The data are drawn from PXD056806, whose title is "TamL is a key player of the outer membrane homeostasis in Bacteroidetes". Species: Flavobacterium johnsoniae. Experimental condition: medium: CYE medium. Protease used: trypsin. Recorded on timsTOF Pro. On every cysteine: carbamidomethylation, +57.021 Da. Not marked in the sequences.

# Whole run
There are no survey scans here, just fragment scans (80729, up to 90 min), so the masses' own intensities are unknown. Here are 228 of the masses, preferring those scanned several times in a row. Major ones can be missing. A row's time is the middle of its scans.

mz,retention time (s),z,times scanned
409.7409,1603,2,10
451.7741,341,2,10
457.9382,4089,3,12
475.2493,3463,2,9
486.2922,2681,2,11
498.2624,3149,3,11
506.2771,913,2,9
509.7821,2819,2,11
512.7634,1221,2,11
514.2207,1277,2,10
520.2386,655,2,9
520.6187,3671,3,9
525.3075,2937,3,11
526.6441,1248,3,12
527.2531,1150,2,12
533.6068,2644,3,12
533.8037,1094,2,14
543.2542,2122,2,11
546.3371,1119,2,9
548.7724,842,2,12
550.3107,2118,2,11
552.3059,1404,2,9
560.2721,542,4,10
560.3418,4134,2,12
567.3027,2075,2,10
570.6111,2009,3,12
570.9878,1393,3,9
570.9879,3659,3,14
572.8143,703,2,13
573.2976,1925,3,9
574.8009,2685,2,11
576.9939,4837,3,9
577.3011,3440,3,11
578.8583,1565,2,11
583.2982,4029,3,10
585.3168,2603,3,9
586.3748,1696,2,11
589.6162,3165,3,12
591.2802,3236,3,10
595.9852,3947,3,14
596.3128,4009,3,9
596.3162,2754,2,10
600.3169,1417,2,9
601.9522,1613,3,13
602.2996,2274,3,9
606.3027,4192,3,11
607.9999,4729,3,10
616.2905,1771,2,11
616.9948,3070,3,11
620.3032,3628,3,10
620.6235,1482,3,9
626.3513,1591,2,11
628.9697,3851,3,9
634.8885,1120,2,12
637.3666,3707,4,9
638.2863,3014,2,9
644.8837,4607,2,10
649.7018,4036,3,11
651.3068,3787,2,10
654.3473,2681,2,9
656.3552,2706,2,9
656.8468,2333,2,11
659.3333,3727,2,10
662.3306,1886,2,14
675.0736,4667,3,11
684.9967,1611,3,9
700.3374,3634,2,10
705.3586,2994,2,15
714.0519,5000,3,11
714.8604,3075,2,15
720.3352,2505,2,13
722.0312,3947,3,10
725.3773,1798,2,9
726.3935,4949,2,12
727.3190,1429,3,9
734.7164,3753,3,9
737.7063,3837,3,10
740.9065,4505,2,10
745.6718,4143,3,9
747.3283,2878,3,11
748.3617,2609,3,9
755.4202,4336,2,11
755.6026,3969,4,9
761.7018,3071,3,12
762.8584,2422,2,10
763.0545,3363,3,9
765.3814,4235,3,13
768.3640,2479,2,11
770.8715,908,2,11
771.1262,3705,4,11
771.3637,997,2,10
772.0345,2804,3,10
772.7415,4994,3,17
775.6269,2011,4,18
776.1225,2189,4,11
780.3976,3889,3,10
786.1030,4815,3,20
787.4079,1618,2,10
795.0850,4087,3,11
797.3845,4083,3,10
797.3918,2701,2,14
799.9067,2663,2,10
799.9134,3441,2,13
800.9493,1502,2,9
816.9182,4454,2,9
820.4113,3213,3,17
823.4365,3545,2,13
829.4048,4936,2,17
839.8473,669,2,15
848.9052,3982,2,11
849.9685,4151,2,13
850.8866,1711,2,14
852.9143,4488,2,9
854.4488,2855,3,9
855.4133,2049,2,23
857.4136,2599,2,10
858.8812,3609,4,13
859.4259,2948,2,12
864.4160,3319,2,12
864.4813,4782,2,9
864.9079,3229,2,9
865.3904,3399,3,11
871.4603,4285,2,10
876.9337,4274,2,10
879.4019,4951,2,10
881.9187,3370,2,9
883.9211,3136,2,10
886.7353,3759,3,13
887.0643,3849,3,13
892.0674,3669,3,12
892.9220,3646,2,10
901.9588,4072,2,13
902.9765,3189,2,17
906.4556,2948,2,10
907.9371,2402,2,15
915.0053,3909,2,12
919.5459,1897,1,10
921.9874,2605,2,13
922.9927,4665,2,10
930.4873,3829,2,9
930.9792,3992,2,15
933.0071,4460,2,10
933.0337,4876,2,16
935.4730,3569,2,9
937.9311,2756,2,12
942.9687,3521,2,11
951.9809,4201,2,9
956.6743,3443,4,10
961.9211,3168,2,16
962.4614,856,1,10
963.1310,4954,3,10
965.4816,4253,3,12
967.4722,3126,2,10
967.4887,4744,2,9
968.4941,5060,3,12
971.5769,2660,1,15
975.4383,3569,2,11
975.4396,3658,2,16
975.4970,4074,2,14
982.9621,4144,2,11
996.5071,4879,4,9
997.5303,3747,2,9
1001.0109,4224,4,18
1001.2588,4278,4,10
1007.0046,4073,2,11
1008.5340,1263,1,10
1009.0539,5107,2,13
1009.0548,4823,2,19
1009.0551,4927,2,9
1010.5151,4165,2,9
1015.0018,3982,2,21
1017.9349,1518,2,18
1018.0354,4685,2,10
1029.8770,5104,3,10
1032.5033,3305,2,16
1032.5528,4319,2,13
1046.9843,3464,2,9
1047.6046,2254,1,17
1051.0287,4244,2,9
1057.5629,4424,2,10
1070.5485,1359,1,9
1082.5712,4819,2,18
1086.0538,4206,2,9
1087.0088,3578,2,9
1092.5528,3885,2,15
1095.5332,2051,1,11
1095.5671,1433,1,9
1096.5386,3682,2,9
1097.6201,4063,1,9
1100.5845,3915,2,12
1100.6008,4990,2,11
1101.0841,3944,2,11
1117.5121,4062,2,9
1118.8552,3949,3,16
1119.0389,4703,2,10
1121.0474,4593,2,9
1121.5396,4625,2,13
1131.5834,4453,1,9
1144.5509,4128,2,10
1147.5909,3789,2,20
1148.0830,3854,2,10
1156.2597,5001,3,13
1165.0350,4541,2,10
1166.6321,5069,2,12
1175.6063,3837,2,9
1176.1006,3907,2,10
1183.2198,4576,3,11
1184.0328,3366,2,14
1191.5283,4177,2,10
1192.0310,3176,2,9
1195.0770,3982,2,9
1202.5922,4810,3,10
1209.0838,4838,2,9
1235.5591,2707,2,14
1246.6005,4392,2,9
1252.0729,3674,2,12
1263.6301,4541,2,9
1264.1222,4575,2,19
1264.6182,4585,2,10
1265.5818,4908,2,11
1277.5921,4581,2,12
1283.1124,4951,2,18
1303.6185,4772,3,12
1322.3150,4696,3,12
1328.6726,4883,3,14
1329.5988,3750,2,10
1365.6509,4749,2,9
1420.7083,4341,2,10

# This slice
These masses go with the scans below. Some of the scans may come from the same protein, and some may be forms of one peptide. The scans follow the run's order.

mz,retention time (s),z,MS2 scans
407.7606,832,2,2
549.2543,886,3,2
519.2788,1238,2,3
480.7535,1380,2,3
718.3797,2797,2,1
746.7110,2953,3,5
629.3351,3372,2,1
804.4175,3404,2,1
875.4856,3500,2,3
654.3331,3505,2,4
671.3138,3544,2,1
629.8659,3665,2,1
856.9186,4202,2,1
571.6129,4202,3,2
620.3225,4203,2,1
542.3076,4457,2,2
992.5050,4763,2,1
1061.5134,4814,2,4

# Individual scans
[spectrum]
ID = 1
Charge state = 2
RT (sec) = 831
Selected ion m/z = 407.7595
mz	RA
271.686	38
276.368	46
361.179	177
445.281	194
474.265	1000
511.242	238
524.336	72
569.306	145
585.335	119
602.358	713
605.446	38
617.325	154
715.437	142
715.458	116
Fragment assignments: 361.179 is y3 | 474.265 is y4 | 602.358 is y5 | 715.437 is y6 | 585.335 is y5-NH3
Leading candidate: VLKIEGR
Assignment confidence: 0.99
Lower-ranked matches: n/a
Source protein: Predicted collagenase (Porphyromonas type) MEROPS family U32 (Fjoh_0903, A5FLH8)

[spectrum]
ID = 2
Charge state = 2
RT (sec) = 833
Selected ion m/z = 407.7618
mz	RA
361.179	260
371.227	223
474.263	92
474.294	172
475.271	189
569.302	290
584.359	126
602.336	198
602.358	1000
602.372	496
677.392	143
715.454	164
Same precursor as scan 1 and at about the same time. Shared peaks include scan 1's y3, y4, y5 and y6.
Fragment assignments: 361.179 is y3 | 474.263 is y4 | 602.358 is y5 | 715.454 is y6 | 584.359 is y5-H2O | 371.227 is internal KIE
Leading candidate: VLKIEGR
Assignment confidence: 0.99
Lower-ranked matches: n/a
Source protein: Predicted collagenase (Porphyromonas type) MEROPS family U32 (Fjoh_0903, A5FLH8)

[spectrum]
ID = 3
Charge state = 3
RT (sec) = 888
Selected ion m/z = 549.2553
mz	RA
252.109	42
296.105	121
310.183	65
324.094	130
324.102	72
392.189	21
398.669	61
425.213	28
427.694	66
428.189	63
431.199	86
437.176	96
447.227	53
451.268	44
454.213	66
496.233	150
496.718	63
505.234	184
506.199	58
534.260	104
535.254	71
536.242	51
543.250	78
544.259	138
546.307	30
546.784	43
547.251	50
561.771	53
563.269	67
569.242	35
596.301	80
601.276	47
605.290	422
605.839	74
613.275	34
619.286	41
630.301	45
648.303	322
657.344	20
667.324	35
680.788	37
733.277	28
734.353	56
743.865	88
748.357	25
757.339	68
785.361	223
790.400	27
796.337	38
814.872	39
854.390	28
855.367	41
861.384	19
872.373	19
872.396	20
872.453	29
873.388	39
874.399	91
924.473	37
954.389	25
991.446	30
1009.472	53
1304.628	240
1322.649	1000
Fragment assignments: 447.227 is y4 | 534.260 is y5 | 648.303 is y6 | 785.361 is y7 | 872.396 is y8 | 1009.472 is y9 | 505.234 is y9^2 | 561.771 is y10^2 | 605.290 is y11^2 | 1322.649 is y12 | 324.102 is b2 | 861.384 is b7 | 431.199 is b7^2 | 630.301 is y6-H2O | 854.390 is y8-H2O | 855.367 is y8-NH3 | 427.694 is y8-H2O^2 | 428.189 is y8-NH3^2 | 991.446 is y9-H2O | 496.233 is y9-H2O^2 | 496.718 is y9-NH3^2 | 1304.628 is y12-H2O | 734.353 is y13-H2O^2 | 506.199 is b4-H2O | 619.286 is b5-H2O | 296.105 is a2 | 543.250 is parent-H2O^3 | 252.109 is internal HN | 425.213 is internal SLHS
Leading candidate: CYLSLHSHNSSANR
Assignment confidence: 0.99
Lower-ranked matches: n/a
Source protein: Predicted collagenase (Porphyromonas type) MEROPS family U32 (Fjoh_0903, A5FLH8)

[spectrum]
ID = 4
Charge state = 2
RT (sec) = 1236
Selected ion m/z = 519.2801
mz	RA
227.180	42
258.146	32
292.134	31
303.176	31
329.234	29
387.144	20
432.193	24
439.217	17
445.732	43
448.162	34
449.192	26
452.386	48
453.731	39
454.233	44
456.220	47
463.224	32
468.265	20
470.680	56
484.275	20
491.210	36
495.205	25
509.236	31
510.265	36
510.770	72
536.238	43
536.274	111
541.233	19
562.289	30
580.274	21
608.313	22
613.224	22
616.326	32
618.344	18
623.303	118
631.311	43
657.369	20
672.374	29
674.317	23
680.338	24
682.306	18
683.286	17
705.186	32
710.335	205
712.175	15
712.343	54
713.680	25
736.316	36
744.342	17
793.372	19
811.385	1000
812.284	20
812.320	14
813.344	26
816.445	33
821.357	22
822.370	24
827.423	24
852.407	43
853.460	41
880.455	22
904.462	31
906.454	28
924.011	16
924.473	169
Fragment assignments: 439.217 is y3 | 536.274 is y4 | 623.303 is y5 | 710.335 is y6 | 811.385 is y7 | 924.473 is y8 | 227.180 is b2 | 258.146 is y2-H2O | 793.372 is y7-H2O | 906.454 is y8-H2O | 453.731 is y8-H2O^2 | 484.275 is b5-H2O | 510.265 is parent-H2O^2 | 510.770 is parent-NH3^2 | 454.233 is y8-H2O^2 iso1
Leading candidate: IITSSPYEK
Assignment confidence: 0.99
Lower-ranked matches: n/a
Source protein: Xylose isomerase (xylA, A5FID3)

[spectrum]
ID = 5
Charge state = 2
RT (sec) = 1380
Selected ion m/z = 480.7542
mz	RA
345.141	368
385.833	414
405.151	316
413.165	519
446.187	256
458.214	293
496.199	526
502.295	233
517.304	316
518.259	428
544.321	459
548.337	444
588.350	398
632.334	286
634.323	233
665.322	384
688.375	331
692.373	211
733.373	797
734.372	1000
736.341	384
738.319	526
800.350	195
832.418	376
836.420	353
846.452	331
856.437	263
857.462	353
Fragment assignments: 517.304 is y4 | 632.334 is y5 | 733.373 is y6 | 846.452 is y7
Leading candidate: NITDQIEK
Assignment confidence: 0.99
Lower-ranked matches: n/a
Source protein: Predicted collagenase (Porphyromonas type) MEROPS family U32 (Fjoh_0903, A5FLH8)

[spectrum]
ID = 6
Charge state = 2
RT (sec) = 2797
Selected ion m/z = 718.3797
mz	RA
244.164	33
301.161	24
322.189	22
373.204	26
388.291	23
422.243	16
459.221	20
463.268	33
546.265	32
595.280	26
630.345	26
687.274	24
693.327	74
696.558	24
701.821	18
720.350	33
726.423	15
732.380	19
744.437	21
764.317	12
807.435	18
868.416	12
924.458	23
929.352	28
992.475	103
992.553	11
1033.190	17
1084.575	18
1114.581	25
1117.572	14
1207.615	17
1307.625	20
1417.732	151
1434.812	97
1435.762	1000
Fragment assignments: 322.189 is y2 | 693.327 is y6 | 992.475 is y9 | 630.345 is b6 | 1114.581 is b11 | 459.221 is y8-H2O^2
Leading candidate: KTTIGEIAANDFR
Assignment confidence: 0.65
Lower-ranked matches: n/a
Source protein: Regulator of cell morphogenesis and NO signaling (SAMN05444388_11232, A0A1M6ZMF3), if the peptide is right

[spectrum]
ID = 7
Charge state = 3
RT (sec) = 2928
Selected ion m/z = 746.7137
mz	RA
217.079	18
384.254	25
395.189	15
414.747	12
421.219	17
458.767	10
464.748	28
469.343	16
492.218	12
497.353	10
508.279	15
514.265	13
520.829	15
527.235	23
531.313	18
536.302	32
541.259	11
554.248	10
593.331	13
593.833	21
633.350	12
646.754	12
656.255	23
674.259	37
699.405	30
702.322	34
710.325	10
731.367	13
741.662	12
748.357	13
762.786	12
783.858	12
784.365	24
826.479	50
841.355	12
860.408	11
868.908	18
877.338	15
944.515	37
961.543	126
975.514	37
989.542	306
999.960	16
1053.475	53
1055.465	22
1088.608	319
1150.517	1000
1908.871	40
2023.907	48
Fragment assignments: 1053.475 is y9 | 527.235 is y9^2 | 1150.517 is y10 | 384.254 is b4 | 497.353 is b5 | 826.479 is b8 | 989.542 is b9 | 1088.608 is b10 | 593.331 is b11^2 | 1908.871 is y17-NH3 | 536.302 is b10-NH3^2 | 633.350 is b12-NH3^2 | 961.543 is a9 | 395.189 is internal PPAE
Leading candidate: KIAALTNNYVPPAEACNTYK
Assignment confidence: 0.90
Lower-ranked matches: n/a
Source protein: Regulator of cell morphogenesis and NO signaling (SAMN05444388_11232, A0A1M6ZMF3)

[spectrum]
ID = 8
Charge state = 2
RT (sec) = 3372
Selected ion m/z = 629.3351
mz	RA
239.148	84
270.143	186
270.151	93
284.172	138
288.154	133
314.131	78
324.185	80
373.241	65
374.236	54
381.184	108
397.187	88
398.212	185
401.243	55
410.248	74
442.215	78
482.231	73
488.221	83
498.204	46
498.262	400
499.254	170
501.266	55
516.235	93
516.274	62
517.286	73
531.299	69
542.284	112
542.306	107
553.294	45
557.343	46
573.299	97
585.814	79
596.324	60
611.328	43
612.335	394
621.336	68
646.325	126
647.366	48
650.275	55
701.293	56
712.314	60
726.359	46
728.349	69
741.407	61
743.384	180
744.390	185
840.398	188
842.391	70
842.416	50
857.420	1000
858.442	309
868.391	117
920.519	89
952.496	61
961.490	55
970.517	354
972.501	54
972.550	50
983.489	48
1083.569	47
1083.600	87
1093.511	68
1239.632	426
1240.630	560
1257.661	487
Fragment assignments: 284.172 is y2 | 398.212 is y3 | 499.254 is y4 | 612.335 is y5 | 743.384 is y6 | 857.420 is y7 | 970.517 is y8 | 1083.600 is y9 | 542.306 is y9^2 | 585.814 is y10^2 | 288.154 is b3 | 401.243 is b4 | 646.325 is b6 | 381.184 is y3-NH3 | 482.231 is y4-NH3 | 726.359 is y6-NH3 | 840.398 is y7-NH3 | 952.496 is y8-H2O | 270.143 is b3-H2O | 498.262 is b5-NH3 | 741.407 is b7-H2O | 373.241 is a4 | 1257.661 is parent
Leading candidate: SSLINMITNHK
Assignment confidence: 0.99
Lower-ranked matches: n/a
Source protein: Probable GTP-binding protein EngB (engB, A5FIZ1)

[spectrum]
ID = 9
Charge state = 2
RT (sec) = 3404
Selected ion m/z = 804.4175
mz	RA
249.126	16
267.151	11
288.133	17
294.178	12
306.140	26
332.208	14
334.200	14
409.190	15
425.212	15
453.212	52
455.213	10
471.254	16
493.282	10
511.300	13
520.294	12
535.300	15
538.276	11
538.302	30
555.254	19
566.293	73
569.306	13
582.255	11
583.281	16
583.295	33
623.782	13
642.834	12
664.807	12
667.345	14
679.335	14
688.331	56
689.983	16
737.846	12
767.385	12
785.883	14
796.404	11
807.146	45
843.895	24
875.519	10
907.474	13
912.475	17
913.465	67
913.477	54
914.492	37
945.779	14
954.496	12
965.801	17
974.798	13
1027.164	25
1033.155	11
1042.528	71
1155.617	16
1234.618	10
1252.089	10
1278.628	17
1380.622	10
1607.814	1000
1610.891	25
Fragment assignments: 688.331 is y6 | 913.477 is y8 | 1042.528 is y9 | 1155.617 is y10 | 306.140 is b3 | 453.212 is b4 | 566.293 is b5 | 569.306 is y10-H2O^2 | 642.834 is y11-H2O^2 | 767.385 is y13-NH3^2 | 288.133 is b3-H2O | 679.335 is b12-NH3^2 | 538.302 is a5 | 1607.814 is parent
Leading candidate: GTFFIEPKPMEPSK
Assignment confidence: 0.90
Lower-ranked matches: n/a
Source protein: Xylose isomerase (xylA, A5FID3)

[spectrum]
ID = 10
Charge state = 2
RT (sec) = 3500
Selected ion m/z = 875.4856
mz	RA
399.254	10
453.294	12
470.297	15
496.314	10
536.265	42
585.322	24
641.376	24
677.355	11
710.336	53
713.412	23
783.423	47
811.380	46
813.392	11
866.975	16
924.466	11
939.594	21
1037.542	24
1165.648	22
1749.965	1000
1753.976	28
Compared with scan 4, the neutral mass is about 712.41 Da heavier. The peaks in common include scan 4's y4, y6, y7 and y8. Shifted by that mass: that scan's b2 to 939.594 (b9 here).
Fragment assignments: 536.265 is y4 | 710.336 is y6 | 811.380 is y7 | 924.466 is y8 | 1037.542 is y9 | 1165.648 is y10 | 783.423 is y14^2 | 399.254 is b4 | 470.297 is b5 | 585.322 is b6 | 713.412 is b7 | 939.594 is b9 | 866.975 is parent-NH3^2 | 1749.965 is parent
Leading candidate: ALLTADKIITSSPYEK
Assignment confidence: 0.99
Lower-ranked matches: n/a
Source protein: Xylose isomerase (xylA, A5FID3)

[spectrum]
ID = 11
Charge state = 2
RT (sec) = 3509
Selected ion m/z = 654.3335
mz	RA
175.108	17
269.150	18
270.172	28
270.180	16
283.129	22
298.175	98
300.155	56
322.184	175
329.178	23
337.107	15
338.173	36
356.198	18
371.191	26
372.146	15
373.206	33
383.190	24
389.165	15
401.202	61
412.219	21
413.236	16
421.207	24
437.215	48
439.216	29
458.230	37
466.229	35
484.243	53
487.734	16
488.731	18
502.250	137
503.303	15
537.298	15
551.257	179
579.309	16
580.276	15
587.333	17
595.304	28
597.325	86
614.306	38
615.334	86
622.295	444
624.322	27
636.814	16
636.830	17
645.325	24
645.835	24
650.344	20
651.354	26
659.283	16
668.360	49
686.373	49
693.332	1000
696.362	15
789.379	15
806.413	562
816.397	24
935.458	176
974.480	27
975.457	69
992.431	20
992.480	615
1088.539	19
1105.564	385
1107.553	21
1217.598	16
Fragment assignments: 322.184 is y2 | 437.215 is y3 | 551.257 is y4 | 622.295 is y5 | 693.332 is y6 | 806.413 is y7 | 935.458 is y8 | 992.480 is y9 | 1105.564 is y10 | 373.206 is b4 | 502.250 is b5 | 615.334 is b6 | 686.373 is b7 | 975.457 is y9-NH3 | 487.734 is y9-H2O^2 | 1088.539 is y10-NH3 | 298.175 is b3-H2O | 484.243 is b5-H2O | 597.325 is b6-H2O | 668.360 is b7-H2O | 175.108 is a2 | 645.325 is parent-H2O^2 | 300.155 is internal IGE | 371.191 is internal GEIA | 401.202 is internal TIGE
Leading candidate: TTIGEIAANDFR
Assignment confidence: 0.99
Lower-ranked matches: n/a
Source protein: Regulator of cell morphogenesis and NO signaling (SAMN05444388_11232, A0A1M6ZMF3)

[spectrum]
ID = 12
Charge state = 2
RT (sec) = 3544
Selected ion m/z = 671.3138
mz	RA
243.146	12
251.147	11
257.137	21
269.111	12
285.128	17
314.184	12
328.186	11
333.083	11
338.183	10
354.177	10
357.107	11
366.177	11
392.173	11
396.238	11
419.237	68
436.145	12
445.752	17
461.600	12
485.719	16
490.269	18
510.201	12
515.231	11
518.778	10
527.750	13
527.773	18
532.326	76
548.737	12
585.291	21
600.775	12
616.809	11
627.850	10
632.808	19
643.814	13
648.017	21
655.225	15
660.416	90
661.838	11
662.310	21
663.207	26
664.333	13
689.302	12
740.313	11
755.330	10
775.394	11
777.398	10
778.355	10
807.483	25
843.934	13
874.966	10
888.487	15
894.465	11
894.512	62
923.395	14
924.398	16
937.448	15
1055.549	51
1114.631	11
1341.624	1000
Fragment assignments: 419.237 is y3 | 532.326 is y4 | 660.416 is y5 | 807.483 is y6 | 894.512 is y7 | 527.773 is y8^2 | 585.291 is y9^2 | 923.395 is b8 | 518.778 is y8-H2O^2 | 662.310 is parent-H2O^2 | 1341.624 is parent | 924.398 is b8 iso1
Leading candidate: GDDCSFKLPFR
Assignment confidence: 0.99
Lower-ranked matches: n/a
Source protein: Predicted collagenase (Porphyromonas type) MEROPS family U32 (Fjoh_0903, A5FLH8)

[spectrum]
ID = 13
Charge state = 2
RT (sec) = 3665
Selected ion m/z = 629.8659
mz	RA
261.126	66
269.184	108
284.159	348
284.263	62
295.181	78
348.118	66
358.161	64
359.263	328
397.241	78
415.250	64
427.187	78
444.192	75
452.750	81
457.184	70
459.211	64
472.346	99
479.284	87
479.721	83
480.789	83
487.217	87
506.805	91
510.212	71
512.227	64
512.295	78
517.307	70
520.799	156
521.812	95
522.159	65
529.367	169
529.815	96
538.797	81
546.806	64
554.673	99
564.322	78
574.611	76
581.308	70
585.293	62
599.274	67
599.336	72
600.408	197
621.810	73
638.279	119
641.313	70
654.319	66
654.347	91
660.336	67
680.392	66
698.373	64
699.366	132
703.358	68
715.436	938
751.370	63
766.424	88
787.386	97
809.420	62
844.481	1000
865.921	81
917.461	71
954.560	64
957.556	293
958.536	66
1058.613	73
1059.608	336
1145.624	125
Fragment assignments: 359.263 is y3 | 472.346 is y4 | 529.367 is y5 | 600.408 is y6 | 715.436 is y7 | 844.481 is y8 | 957.556 is y9 | 479.284 is y9^2 | 1058.613 is y10 | 529.815 is y10^2 | 1145.624 is y11 | 415.250 is b4 | 787.386 is b8 | 520.799 is y10-H2O^2 | 564.322 is y11-H2O^2 | 284.159 is b3-H2O | 397.241 is b4-H2O | 641.313 is b6-H2O | 358.161 is internal LED | 459.211 is internal TLED
Leading candidate: LSTLEDAGIIVK
Assignment confidence: 0.99
Lower-ranked matches: n/a
Source protein: Transcriptional regulator, HxlR family (Fjoh_3099, A5FFA8)

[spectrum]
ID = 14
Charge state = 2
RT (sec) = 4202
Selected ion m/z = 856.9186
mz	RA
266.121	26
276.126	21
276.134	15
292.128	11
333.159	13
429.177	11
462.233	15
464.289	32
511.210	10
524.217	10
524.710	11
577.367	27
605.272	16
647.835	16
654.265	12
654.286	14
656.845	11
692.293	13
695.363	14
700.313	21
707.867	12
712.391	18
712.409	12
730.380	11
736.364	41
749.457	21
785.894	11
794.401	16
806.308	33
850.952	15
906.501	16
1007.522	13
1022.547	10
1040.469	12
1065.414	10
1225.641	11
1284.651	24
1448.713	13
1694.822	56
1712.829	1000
Fragment assignments: 464.289 is y4 | 577.367 is y5 | 749.457 is y7 | 1022.547 is y10 | 1284.651 is y12 | 266.121 is b2 | 806.308 is b6 | 1065.414 is b9 | 524.217 is b9-H2O^2 | 524.710 is b9-NH3^2 | 1712.829 is parent
Leading candidate: HQYDFDSATAIGFLK
Assignment confidence: 0.90
Lower-ranked matches: n/a
Source protein: Xylose isomerase (xylA, A5FID3)

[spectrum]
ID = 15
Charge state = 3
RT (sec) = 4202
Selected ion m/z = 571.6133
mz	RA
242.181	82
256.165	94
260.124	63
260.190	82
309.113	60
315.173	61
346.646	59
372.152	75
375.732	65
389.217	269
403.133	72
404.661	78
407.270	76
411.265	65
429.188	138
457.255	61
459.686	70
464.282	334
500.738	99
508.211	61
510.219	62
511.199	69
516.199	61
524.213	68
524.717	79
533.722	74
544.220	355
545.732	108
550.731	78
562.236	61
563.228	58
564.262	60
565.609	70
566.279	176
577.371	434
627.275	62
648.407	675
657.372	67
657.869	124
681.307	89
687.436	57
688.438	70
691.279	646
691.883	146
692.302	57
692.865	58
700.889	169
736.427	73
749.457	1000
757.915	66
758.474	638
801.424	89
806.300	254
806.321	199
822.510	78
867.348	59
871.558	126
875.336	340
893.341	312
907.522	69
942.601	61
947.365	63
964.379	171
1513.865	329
Same neutral mass as scan 14, at another charge and at about the same time. The peaks in common include that scan's b6, y4, y5 and y7.
Fragment assignments: 407.270 is y3 | 464.282 is y4 | 577.371 is y5 | 648.407 is y6 | 749.457 is y7 | 907.522 is y9 | 429.188 is b3 | 544.220 is b4 | 691.279 is b5 | 806.300 is b6 | 893.341 is b7 | 964.379 is b8 | 875.336 is b7-H2O | 947.365 is b8-NH3 | 524.213 is b9-H2O^2 | 565.609 is parent-H2O^3 | 260.124 is internal SAT | 389.217 is internal AIGF | 524.717 is b9-H2O^2 iso1
Leading candidate: HQYDFDSATAIGFLK
Assignment confidence: 0.99
Lower-ranked matches: n/a
Source protein: Xylose isomerase (xylA, A5FID3)

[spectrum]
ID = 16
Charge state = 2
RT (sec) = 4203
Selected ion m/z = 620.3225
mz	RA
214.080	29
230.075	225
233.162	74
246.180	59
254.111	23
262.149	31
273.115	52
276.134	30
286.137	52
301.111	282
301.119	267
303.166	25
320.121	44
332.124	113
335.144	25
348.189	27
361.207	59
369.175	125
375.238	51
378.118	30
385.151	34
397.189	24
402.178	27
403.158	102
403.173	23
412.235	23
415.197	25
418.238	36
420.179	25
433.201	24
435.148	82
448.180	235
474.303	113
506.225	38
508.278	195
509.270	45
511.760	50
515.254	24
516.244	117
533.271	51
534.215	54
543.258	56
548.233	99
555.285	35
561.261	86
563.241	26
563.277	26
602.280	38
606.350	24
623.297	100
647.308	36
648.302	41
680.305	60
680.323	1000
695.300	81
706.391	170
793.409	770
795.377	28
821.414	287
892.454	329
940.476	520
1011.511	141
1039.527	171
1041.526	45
Fragment assignments: 262.149 is y2 | 375.238 is y3 | 474.303 is y4 | 706.391 is y6 | 821.414 is y7 | 892.454 is y8 | 1039.527 is y9 | 348.189 is b3 | 511.760 is y9-NH3^2 | 516.244 is b5-H2O
Leading candidate: SLFADTMVLSR
Assignment confidence: 0.99
Lower-ranked matches: n/a
Source protein: Predicted collagenase (Porphyromonas type) MEROPS family U32 (Fjoh_0903, A5FLH8)

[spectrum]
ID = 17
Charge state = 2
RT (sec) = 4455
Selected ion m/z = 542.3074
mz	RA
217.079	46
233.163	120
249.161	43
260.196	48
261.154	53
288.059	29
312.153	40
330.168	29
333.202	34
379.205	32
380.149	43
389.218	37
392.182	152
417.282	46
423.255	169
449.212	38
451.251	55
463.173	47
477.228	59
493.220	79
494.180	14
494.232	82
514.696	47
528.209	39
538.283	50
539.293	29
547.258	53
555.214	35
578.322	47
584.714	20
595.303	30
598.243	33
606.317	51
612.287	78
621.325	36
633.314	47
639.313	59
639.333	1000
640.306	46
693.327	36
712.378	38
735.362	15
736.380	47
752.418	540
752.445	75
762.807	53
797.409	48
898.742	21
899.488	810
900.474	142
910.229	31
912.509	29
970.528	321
Fragment assignments: 260.196 is y2 | 423.255 is y3 | 538.283 is y4 | 639.333 is y5 | 752.418 is y6 | 899.488 is y7 | 970.528 is y8 | 621.325 is y5-H2O | 217.079 is internal TD | 312.153 is internal ITD-H2O | 330.168 is internal ITD | 392.182 is internal DYL
Leading candidate: LAFITDYLK
Assignment confidence: 0.99
Lower-ranked matches: n/a
Source protein: Xylose isomerase (xylA, A5FID3)

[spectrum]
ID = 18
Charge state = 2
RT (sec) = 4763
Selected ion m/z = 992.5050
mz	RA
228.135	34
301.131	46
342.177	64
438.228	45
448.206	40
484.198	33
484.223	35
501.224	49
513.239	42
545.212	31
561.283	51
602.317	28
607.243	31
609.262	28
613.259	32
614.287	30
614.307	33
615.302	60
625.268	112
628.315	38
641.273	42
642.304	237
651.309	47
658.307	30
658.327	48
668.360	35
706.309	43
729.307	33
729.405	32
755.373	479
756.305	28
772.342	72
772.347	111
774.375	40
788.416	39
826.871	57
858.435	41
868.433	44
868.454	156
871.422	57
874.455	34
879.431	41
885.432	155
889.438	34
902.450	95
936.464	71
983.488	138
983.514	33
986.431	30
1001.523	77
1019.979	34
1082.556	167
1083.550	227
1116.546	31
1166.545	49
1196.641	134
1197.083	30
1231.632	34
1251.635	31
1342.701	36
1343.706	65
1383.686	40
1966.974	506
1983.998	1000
Fragment assignments: 438.228 is y4 | 658.327 is y6 | 755.373 is y7 | 868.454 is y8 | 983.488 is y9 | 1082.556 is y10 | 1342.701 is y12 | 228.135 is b2 | 342.177 is b3 | 642.304 is b5 | 902.450 is b7 | 1001.523 is b8 | 1116.546 is b9 | 1383.686 is b12 | 625.268 is b5-NH3 | 772.342 is b6-NH3 | 885.432 is b7-NH3 | 983.514 is b8-H2O | 614.307 is a5 | 874.455 is a7 | 1983.998 is parent | 561.283 is internal NWFL | 609.262 is internal PGYGYA
Leading candidate: INNNWFLVDLPGYGYAK
Assignment confidence: 0.99
Lower-ranked matches: n/a
Source protein: Probable GTP-binding protein EngB (engB, A5FIZ1)

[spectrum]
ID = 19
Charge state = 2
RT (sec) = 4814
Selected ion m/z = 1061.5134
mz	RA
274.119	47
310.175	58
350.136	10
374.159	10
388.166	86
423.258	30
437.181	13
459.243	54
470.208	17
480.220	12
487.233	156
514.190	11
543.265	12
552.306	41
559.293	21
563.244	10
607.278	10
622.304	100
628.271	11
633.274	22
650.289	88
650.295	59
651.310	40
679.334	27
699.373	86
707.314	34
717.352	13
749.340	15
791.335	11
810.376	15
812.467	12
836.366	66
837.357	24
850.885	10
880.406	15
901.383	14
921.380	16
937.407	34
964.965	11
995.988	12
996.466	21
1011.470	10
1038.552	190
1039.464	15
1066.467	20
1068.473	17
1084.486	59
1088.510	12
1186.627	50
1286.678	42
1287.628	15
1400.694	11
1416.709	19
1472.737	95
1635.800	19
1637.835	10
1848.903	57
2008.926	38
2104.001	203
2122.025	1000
Fragment assignments: 310.175 is y2 | 423.258 is y3 | 552.306 is y4 | 699.373 is y5 | 812.467 is y6 | 1038.552 is y8 | 1286.678 is y10 | 1472.737 is y12 | 1635.800 is y13 | 1848.903 is y15 | 2008.926 is y16 | 274.119 is b2 | 388.166 is b3 | 487.233 is b4 | 650.295 is b5 | 707.314 is b6 | 836.366 is b7 | 937.407 is b8 | 1084.486 is b9 | 996.466 is y16-NH3^2 | 470.208 is b4-NH3 | 633.274 is b5-NH3 | 1066.467 is b9-H2O | 622.304 is a5 | 2122.025 is parent | 350.136 is internal YGE
Leading candidate: LCNVYGETFPELFEIYK
Assignment confidence: 0.99
Lower-ranked matches: n/a
Source protein: Regulator of cell morphogenesis and NO signaling (SAMN05444388_11232, A0A1M6ZMF3)

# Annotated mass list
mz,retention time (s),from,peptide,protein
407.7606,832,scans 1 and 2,VLKIEGR,Predicted collagenase (Porphyromonas type) MEROPS family U32 (A5FLH8)
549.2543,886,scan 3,CYLSLHSHNSSANR,Predicted collagenase (Porphyromonas type) MEROPS family U32 (A5FLH8)
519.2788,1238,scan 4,IITSSPYEK,xylA
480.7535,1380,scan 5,NITDQIEK,Predicted collagenase (Porphyromonas type) MEROPS family U32 (A5FLH8)
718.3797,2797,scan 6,KTTIGEIAANDFR (uncertain),"Regulator of cell morphogenesis and NO signaling (A0A1M6ZMF3), if the peptide is right"
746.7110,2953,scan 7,KIAALTNNYVPPAEACNTYK,Regulator of cell morphogenesis and NO signaling (A0A1M6ZMF3)
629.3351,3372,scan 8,SSLINMITNHK,engB
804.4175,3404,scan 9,GTFFIEPKPMEPSK,xylA
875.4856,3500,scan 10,ALLTADKIITSSPYEK,xylA
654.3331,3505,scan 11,TTIGEIAANDFR,Regulator of cell morphogenesis and NO signaling (A0A1M6ZMF3)
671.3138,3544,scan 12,GDDCSFKLPFR,Predicted collagenase (Porphyromonas type) MEROPS family U32 (A5FLH8)
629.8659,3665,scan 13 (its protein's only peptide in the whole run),LSTLEDAGIIVK,"Transcriptional regulator, HxlR family (A5FFA8) (rests on one peptide)"
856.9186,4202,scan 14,HQYDFDSATAIGFLK,xylA
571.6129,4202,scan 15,HQYDFDSATAIGFLK,xylA
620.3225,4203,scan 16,SLFADTMVLSR,Predicted collagenase (Porphyromonas type) MEROPS family U32 (A5FLH8)
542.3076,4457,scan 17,LAFITDYLK,xylA
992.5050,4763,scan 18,INNNWFLVDLPGYGYAK,engB
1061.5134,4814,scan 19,LCNVYGETFPELFEIYK,Regulator of cell morphogenesis and NO signaling (A0A1M6ZMF3)

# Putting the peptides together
- Scans 1, 2, 3, 5, 12 and 16: 5 peptides of Predicted collagenase (Porphyromonas type) MEROPS family U32 (Fjoh_0903, A5FLH8). These scans cover residues 133-143, 152-159, 188-201, 252-258 and 390-400 of its 413 residues.
- Scans 4, 9, 10, 14, 15 and 17: 5 peptides of Xylose isomerase (xylA, A5FID3). These scans cover residues 124-132, 232-260 and 371-386 of its 441 residues.
- Scans 7, 11 and 19: 3 peptides of Regulator of cell morphogenesis and NO signaling (SAMN05444388_11232, A0A1M6ZMF3). These scans cover residues 7-18, 104-120 and 185-204 of its 243 residues. Scan 6 may belong here too.
- Scans 8 and 18: 2 peptides of Probable GTP-binding protein EngB (engB, A5FIZ1). These scans cover residues 37-47 and 67-83 of its 210 residues.